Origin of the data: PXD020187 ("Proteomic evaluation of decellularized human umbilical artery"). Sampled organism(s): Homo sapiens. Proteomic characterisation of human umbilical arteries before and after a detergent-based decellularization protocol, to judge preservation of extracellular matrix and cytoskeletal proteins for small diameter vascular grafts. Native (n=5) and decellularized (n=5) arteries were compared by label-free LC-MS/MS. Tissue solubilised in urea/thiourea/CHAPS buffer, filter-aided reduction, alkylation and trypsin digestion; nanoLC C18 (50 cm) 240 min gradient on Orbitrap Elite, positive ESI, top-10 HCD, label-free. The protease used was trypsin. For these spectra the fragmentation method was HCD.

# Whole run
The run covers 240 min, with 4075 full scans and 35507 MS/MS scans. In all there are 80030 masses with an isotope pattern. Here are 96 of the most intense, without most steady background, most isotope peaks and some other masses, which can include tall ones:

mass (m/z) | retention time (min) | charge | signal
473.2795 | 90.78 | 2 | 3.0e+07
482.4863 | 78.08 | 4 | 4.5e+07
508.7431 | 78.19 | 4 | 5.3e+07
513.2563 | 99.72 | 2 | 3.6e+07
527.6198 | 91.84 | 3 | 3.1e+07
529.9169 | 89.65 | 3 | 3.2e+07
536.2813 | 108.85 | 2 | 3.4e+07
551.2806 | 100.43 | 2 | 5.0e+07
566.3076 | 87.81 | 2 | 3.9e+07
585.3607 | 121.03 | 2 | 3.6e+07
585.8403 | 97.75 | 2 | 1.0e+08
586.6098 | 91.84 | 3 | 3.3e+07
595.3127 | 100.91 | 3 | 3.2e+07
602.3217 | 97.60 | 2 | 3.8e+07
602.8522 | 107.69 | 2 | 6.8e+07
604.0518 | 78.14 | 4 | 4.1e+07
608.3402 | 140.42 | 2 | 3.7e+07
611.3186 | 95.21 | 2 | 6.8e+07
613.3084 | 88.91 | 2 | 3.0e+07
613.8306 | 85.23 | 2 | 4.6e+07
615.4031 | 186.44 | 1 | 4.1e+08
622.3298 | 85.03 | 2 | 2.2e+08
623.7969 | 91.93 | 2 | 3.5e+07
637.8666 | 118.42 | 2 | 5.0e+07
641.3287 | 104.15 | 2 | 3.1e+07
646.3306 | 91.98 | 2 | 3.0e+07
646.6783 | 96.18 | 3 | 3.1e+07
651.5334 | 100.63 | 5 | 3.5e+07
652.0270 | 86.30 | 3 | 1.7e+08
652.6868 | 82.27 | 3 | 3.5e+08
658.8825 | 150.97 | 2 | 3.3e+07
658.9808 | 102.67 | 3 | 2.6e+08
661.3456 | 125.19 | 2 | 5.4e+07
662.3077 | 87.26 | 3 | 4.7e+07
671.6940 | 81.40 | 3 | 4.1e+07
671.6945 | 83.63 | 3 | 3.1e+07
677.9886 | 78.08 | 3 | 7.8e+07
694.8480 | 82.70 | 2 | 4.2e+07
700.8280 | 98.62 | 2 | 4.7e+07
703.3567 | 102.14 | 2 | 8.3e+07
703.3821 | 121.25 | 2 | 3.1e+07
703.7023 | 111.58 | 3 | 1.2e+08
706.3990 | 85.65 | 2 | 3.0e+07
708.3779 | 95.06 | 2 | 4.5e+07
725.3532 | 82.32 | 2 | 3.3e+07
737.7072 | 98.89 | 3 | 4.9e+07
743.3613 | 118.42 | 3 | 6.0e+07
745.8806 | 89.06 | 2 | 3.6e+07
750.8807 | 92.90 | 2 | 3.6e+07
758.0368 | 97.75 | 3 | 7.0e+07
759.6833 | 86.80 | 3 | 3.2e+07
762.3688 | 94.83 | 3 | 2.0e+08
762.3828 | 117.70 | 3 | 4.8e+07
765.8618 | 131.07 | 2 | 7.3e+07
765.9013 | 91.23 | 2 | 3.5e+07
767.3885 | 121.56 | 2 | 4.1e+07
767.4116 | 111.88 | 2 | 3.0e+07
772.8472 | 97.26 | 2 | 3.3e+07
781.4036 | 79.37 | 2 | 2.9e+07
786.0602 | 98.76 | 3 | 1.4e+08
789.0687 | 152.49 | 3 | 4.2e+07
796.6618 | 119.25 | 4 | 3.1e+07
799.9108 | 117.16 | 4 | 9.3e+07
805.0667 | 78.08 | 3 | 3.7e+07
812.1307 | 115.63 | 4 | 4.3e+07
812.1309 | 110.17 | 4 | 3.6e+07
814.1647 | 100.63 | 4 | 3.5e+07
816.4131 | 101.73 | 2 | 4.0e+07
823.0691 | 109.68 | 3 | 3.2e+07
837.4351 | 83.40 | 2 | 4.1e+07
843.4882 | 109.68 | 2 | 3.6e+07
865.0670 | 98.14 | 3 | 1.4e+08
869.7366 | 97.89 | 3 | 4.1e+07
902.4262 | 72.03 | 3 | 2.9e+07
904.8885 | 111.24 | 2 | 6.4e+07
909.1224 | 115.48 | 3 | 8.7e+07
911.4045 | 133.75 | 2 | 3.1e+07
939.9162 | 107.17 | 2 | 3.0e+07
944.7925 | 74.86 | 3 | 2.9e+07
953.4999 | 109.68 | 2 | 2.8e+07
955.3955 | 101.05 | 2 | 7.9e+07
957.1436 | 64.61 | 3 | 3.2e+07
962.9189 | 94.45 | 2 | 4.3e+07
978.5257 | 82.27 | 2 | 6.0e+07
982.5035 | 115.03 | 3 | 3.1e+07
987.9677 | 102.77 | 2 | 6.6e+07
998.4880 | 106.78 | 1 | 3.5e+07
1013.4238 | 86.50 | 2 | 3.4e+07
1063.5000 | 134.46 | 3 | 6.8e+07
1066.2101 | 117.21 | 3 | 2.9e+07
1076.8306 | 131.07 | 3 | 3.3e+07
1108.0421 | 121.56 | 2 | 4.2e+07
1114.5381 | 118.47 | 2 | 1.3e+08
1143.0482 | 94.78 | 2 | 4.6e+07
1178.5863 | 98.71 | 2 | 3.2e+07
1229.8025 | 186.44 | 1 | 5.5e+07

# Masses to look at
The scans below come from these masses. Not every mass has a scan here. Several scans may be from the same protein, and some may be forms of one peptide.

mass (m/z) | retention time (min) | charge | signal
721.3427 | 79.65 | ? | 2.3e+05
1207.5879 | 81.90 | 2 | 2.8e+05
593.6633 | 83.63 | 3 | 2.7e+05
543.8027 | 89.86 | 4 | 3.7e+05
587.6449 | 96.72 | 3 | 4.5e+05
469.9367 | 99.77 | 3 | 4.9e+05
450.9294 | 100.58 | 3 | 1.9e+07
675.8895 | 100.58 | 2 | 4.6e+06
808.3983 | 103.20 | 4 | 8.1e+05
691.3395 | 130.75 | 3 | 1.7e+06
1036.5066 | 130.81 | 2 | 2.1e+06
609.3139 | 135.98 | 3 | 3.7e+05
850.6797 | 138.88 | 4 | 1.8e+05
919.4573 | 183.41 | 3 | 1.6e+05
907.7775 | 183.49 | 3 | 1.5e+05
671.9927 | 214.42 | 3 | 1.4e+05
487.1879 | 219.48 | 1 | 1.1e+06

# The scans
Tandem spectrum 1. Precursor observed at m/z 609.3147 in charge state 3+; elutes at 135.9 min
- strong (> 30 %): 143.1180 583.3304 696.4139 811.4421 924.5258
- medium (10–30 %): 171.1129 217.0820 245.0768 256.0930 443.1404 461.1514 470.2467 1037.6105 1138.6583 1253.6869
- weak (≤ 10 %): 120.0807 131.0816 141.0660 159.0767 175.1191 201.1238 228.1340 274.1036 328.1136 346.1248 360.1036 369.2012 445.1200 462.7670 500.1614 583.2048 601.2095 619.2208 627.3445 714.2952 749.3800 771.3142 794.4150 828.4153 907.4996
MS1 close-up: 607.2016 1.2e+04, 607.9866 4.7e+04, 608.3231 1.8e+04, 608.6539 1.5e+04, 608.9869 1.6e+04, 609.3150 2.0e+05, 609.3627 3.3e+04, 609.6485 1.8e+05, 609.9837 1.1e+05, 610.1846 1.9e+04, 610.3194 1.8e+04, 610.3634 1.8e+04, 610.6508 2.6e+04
Leading candidate: GLGTDEDTIIDIITH[+57.0215]R - 90%
Peak identities: 143.12 is a2; 924.53 is y7; 811.44 is y6; 696.41 is y5; 583.33 is y4; 470.25 is y3; 171.11 is b2; 1037.61 is y8; 217.08 is int. TD; 1138.66 is y9; 245.08 is int. DE; 461.15 is int. TDED; 256.09 is int. GTD-H2O; 1253.69 is y10; 360.10 is int. DED; 369.20 is y2; 175.12 is y1; 228.13 is b3; 346.12 is int. TDE; 828.42 is y14++; 462.77 is y7++; 159.08 is int. GT; 141.07 is int. GT-H2O; 907.50 is y7-NH3; 328.11 is int. TDE-H2O; 794.42 is y6-NH3; 131.08 is int. GT-CO; 274.10 is int. GTD; 771.31 is b8-H2O; 749.38 is y12++; 627.34 is y10++

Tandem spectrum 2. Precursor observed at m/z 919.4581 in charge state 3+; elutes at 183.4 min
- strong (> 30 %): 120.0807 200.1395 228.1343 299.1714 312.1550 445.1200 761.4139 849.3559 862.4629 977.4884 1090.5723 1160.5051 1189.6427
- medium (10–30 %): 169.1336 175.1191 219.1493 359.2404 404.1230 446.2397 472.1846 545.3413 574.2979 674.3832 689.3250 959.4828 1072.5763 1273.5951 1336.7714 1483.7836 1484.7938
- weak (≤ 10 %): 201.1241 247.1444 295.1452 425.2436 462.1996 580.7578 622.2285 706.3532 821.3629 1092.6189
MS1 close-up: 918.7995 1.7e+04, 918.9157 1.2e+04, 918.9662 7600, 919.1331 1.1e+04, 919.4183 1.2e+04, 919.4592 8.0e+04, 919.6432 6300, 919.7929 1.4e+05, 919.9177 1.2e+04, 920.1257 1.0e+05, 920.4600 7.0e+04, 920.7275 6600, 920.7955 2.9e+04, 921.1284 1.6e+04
Leading candidate: [+57.0215]-AVAFQDC[+57.0215]PVDLFFVLDTSESVALR - 75%
Peak identities: 120.08 is imm(F); 977.49 is y9; 1090.57 is y10; 200.14 is a2; 312.16 is int. PVD; 299.17 is b3; 862.46 is y8; 228.13 is b2; 1189.64 is y11; 849.36 is b7; 761.41 is y7; 1160.51 is b10; 545.34 is y5; 175.12 is y1; 674.38 is y6; 689.33 is b6; 446.24 is b4; 1484.79 is y13 iso1; 472.18 is int. DC[+57.0215]PV; 1273.60 is b11; 359.24 is y3; 574.30 is b5; 219.15 is int. FV-CO; 1483.78 is y13; 959.48 is y9-H2O; 404.12 is int. QDC[+57.0215]; 462.20 is int. AFQD; 295.15 is int. FF; 247.14 is int. FV; 821.36 is a7

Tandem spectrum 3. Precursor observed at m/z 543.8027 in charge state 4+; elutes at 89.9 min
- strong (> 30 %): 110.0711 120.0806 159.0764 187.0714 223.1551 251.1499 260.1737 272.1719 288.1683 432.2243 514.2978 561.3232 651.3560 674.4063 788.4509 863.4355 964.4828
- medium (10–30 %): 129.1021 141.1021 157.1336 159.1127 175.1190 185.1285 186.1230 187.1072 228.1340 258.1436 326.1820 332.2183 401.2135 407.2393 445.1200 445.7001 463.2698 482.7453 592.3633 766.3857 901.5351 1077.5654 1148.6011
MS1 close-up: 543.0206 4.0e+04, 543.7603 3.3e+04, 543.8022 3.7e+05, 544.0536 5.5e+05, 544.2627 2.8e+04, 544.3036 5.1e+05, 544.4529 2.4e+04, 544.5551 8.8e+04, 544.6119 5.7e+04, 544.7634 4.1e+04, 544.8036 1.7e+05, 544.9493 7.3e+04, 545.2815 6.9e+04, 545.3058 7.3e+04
Leading candidate: HLGVK[+57.0215]VFSVAITPDHLEPR - 70%
Peak identities: 863.44 is y7; 110.07 is imm(H); 272.17 is y2; 651.36 is y5; 120.08 is imm(F); 251.15 is b2; 432.22 is y7++; 964.48 is y8; 223.16 is a2; 514.30 is y4; 288.17 is b5-NH3++; 157.13 is int. AI-CO; 482.75 is y8++; 185.13 is int. AI; 326.18 is y5++; 407.24 is b4; 258.14 is int. SVA; 159.11 is int. SV-CO; 187.11 is int. SV; 463.27 is b8++; 1148.60 is y10; 401.21 is y3; 175.12 is y1; 766.39 is y6; 1077.57 is y9

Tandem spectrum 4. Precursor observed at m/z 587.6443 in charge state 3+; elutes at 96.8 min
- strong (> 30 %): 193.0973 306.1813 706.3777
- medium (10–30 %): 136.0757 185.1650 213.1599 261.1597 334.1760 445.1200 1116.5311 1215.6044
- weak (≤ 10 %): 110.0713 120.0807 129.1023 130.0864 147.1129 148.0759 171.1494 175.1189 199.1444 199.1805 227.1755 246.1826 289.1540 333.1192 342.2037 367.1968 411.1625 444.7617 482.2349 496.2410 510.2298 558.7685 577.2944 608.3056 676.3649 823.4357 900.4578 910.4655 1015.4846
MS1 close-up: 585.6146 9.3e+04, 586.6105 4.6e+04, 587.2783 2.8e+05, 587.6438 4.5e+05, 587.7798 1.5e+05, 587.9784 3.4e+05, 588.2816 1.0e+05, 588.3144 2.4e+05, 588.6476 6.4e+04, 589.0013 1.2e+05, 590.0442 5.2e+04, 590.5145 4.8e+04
Leading candidate: [+57.0215]-YLIVVTDGHPLEGYK - 65%
Peak identities: 193.10 is a1; 306.18 is a2; 706.38 is y6; 136.08 is imm(Y); 185.17 is int. IV-CO; 1116.53 is y10; 213.16 is int. IV; 1215.60 is y11; 334.18 is b2; 171.15 is int. VV-CO; 227.18 is int. LI; 199.18 is int. LI-CO; 110.07 is imm(H); 129.10 is y1-H2O; 147.11 is y1; 1015.48 is y9; 558.77 is y10++; 900.46 is y8; 367.20 is y3; 608.31 is y11++; 199.14 is int. VV; 411.16 is int. TDGH; 130.09 is y1-NH3; 496.24 is y4

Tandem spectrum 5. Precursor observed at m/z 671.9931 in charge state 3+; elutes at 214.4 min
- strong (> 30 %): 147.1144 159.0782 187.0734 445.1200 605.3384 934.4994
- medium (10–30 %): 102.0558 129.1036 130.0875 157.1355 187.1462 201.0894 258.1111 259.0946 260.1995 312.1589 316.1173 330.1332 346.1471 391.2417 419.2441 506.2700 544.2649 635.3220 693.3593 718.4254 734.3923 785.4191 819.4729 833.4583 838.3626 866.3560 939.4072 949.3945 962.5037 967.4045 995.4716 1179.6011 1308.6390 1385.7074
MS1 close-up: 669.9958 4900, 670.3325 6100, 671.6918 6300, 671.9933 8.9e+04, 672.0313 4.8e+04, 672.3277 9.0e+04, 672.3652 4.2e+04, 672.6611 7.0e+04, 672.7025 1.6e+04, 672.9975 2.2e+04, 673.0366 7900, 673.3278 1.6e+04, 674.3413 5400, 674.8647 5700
Leading candidate: no peptide assigned

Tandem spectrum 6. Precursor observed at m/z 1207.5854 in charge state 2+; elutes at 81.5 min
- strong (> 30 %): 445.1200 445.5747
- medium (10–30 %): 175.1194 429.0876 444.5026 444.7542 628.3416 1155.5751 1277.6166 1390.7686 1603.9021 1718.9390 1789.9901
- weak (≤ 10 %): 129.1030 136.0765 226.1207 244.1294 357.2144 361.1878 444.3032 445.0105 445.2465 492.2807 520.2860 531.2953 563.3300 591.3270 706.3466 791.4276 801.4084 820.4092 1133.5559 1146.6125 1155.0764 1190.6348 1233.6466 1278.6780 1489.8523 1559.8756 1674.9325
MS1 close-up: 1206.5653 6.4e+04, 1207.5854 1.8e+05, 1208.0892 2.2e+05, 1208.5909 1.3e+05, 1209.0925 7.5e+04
Leading candidate: KDLYTNTVLSGGTTMYPGMAHR with an M+1 precursor - 60%
Peak identities: 175.12 is y1; 357.21 is b3; 492.28 is a4; 244.13 is b2; 136.08 is imm(Y); 226.12 is b2-H2O; 520.29 is b4

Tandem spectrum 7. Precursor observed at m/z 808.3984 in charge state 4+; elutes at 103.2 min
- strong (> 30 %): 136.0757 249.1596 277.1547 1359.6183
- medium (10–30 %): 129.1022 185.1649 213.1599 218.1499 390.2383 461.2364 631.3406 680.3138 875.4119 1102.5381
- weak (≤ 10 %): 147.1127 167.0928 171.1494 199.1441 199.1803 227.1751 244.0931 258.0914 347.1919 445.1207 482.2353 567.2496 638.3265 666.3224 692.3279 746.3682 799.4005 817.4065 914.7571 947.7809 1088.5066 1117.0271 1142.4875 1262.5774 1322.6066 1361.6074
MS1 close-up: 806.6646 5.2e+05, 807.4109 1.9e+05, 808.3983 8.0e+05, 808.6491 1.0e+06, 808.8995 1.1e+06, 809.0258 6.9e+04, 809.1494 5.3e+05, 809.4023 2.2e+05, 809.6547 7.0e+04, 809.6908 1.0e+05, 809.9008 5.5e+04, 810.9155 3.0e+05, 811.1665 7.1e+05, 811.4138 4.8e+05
Leading candidate: YLIVVTDGHPLEGYK[+57.0215]EPC[+57.0215]GGLEDAVNEAK - 45%; YLIVVTDGH[+57.0215]PLEGYKEPC[+57.0215]GGLEDAVNEAK - 15%
The site of the modification is ambiguous.
Peak identities (first sequence): 249.16 is a2; 277.15 is b2; 136.08 is imm(Y); 1359.62 is y13; 680.31 is y13++; 185.16 is int. IV-CO; 213.16 is int. IV; 390.24 is b3; 1102.54 is y11; 129.10 is y1-H2O; 461.24 is y4; 218.15 is y2; 631.34 is y6; 875.41 is y8; 147.11 is y1; 1262.58 is y12; 171.15 is int. VV-CO; 746.37 is y7; 347.19 is y3; 199.18 is int. LI-CO; 227.18 is int. LI; 1117.03 is y20++; 258.09 is int. PC[+57.0215]; 914.76 is y25+++; 199.14 is int. VV; 947.78 is y26+++; 244.09 is int. NE

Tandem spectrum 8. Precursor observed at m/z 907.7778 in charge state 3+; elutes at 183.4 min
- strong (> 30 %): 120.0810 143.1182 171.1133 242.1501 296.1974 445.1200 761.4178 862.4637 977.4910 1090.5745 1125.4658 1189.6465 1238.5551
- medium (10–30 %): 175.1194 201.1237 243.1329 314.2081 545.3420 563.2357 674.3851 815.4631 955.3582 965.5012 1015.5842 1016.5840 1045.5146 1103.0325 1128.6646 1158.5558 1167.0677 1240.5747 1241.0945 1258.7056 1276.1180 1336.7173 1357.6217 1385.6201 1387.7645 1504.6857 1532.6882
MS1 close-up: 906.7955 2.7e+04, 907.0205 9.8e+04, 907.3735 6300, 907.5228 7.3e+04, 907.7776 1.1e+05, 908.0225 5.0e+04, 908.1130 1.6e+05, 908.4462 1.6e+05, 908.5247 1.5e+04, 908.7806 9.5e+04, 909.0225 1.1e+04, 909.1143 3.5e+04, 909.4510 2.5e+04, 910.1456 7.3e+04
Leading candidate: unidentified

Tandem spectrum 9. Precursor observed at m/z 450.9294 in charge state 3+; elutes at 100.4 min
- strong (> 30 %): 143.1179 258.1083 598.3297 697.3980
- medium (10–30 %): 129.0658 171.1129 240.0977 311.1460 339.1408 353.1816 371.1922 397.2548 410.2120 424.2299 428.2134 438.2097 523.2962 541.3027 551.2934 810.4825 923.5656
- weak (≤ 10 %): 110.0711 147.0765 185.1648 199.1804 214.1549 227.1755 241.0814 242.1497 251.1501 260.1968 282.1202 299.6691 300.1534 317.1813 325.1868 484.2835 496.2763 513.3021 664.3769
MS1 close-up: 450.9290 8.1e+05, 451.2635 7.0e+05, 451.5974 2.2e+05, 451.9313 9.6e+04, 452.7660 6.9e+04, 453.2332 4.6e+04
Leading candidate: GLEQLLVGGSHLK - 99%
Peak identities: 598.33 is y6; 143.12 is a2; 697.40 is y7; 258.11 is int. EQ; 240.10 is int. EQ-H2O; 339.14 is int. GGSH; 353.18 is int. LEQ-H2O; 171.11 is b2; 541.30 is b5; 371.19 is int. LEQ; 923.57 is y9; 397.25 is y3; 428.21 is b4; 214.15 is int. QL-CO; 484.28 is y4; 110.07 is imm(H); 199.18 is int. LL-CO; 300.15 is b3; 299.67 is y6++; 251.15 is int. HL; 513.30 is a5; 242.15 is int. QL; 260.20 is y2; 282.12 is int. GSH; 227.18 is int. LL

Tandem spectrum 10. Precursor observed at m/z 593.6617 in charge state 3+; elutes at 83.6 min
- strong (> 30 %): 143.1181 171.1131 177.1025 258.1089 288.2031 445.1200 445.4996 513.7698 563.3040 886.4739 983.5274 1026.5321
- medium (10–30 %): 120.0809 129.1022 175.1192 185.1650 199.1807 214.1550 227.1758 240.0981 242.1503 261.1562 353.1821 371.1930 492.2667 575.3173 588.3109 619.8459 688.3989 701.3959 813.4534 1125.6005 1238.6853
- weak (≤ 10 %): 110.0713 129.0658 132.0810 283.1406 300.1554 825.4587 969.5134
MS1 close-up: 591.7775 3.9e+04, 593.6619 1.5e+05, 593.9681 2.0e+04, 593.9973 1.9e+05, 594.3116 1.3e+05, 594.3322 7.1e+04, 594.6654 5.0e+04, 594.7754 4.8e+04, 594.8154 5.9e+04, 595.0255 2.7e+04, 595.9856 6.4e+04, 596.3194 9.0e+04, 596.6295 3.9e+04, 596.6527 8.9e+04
Compared with scan 9, the neutral mass is about 428.20 Da heavier. Recurring here: scan 9's b2 and b3. Shifted by that mass, divided by the ion's charge: that scan's y2 to 688.40 (y5 here), y3 to 825.46 (y6 here), y6 to 1026.53 (y9 here), y6++ to 513.77 (y9++ here), y7 to 1125.60 (y10 here).
Leading candidate: GLEQLLVGGSHLK[+57.0215]ENK - 65%; GLEQLLVGGSHLKE[+57.0215]NK - 5%
The site of the modification is ambiguous.
Peak identities (first sequence): 143.12 is a2; 1026.53 is y9; 563.30 is y10++; 171.11 is b2; 513.77 is y9++; 1125.60 is y10; 353.18 is int. LEQ-H2O; 619.85 is y11++; 575.32 is y4; 129.10 is y1-H2O; 688.40 is y5; 371.19 is int. LEQ; 261.16 is y2; 1238.69 is y11; 969.51 is y8; 300.16 is b3; 825.46 is y6; 110.07 is imm(H)

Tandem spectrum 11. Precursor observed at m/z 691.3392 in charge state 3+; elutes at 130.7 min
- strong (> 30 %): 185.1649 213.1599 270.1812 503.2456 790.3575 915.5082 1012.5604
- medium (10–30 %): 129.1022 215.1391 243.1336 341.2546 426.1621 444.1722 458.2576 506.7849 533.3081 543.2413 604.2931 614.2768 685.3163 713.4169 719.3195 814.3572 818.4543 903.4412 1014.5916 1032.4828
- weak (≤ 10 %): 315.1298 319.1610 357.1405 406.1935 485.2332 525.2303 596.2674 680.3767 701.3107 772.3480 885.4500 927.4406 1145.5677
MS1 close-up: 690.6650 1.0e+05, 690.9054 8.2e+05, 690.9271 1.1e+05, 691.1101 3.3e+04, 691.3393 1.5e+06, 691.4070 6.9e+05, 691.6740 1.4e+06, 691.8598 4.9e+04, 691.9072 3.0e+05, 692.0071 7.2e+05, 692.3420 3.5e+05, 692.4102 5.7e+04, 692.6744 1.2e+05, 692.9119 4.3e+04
Leading candidate: EDAQVAAEILEIADTPSGDK - 99%
Peak identities: 503.25 is y5; 790.36 is y8; 604.29 is y6; 719.32 is y7; 814.36 is b8; 903.44 is y9; 129.10 is y1-H2O; 1032.48 is y10; 685.32 is b7; 444.17 is b4; 543.24 is b5; 426.16 is b4-H2O; 614.28 is b6; 357.14 is int. PSGD; 525.23 is b5-H2O; 927.44 is b9; 315.13 is int. DAQ; 772.35 is y8-H2O; 596.27 is b6-H2O; 701.31 is y7-H2O; 1145.57 is y11; 406.19 is y4; 485.23 is y5-H2O; 319.16 is y3
Probable co-eluting peptide: VLGVPPPQIFWK, 2+, precursor 690.90. Ions: 213.16 is b2; 270.18 is b3; 818.45 is y6; 915.51 is y7; 1012.56 is y8

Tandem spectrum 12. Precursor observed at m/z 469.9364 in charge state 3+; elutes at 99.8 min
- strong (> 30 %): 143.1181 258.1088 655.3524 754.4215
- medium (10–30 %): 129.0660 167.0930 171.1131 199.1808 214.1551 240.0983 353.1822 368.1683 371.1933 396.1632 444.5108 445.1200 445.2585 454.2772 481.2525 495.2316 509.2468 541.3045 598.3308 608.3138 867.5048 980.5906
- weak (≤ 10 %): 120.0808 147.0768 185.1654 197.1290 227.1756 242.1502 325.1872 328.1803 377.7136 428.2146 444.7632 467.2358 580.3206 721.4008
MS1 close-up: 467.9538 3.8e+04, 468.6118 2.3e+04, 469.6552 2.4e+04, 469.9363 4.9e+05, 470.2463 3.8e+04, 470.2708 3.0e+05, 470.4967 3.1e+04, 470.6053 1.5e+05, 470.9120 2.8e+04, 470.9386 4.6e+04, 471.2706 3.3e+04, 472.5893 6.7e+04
Leading candidate: GLEQLLVGGSH[+57.0215]LK - 40%; GLEQLLVGGSHLK[+57.0215] - 30%
The site of the modification is ambiguous.
Peak identities (first sequence): 143.12 is a2; 655.35 is y6; 754.42 is y7; 258.11 is int. EQ; 240.10 is int. EQ-H2O; 396.16 is int. GGSH[+57.0215]; 353.18 is int. LEQ-H2O; 171.11 is b2; 371.19 is int. LEQ; 980.59 is y9; 454.28 is y3; 598.33 is y5; 541.30 is b5; 199.18 is int. LL-CO; 214.16 is int. QL-CO; 580.32 is y5-H2O; 242.15 is int. QL; 227.18 is int. LL; 328.18 is y6++; 428.21 is b4; 377.71 is y7++

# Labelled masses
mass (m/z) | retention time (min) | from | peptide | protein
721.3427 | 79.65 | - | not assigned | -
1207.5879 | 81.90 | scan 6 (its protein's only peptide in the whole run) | KDLYTNTVLSGGTTMYPGMAHR with an M+1 precursor (uncertain) | POTEE (or a close relative), if the peptide is right (rests on one peptide)
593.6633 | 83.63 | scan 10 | GLEQLLVGGSHLK[+57.0215]ENK (uncertain) | COL6A1, if the peptide is right
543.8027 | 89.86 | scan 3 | HLGVK[+57.0215]VFSVAITPDHLEPR (uncertain) | COL6A1, if the peptide is right
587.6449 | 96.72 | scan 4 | [+57.0215]-YLIVVTDGHPLEGYK (uncertain) | COL6A1, if the peptide is right
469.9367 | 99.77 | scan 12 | GLEQLLVGGSH[+57.0215]LK (only a guess) | COL6A1, if the peptide is right
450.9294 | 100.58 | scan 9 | GLEQLLVGGSHLK | COL6A1
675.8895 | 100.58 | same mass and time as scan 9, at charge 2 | GLEQLLVGGSHLK | COL6A1
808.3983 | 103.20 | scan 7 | YLIVVTDGHPLEGYK[+57.0215]EPC[+57.0215]GGLEDAVNEAK (only a guess) | COL6A1, if the peptide is right
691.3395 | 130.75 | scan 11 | EDAQVAAEILEIADTPSGDK | ANXA6
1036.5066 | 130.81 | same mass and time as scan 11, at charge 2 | EDAQVAAEILEIADTPSGDK | ANXA6
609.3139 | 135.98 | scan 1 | GLGTDEDTIIDIITH[+57.0215]R | ANXA6
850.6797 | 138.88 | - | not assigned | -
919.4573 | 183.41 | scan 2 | [+57.0215]-AVAFQDC[+57.0215]PVDLFFVLDTSESVALR (uncertain) | COL6A1, if the peptide is right
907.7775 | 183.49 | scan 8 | not assigned | -
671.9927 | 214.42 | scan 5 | not assigned | -
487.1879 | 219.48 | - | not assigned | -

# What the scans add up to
- Scans 1 and 11: 2 peptides of Annexin A6 (ANXA6, P08133). These scans cover residues 378-393 and 521-540 of its 673 residues.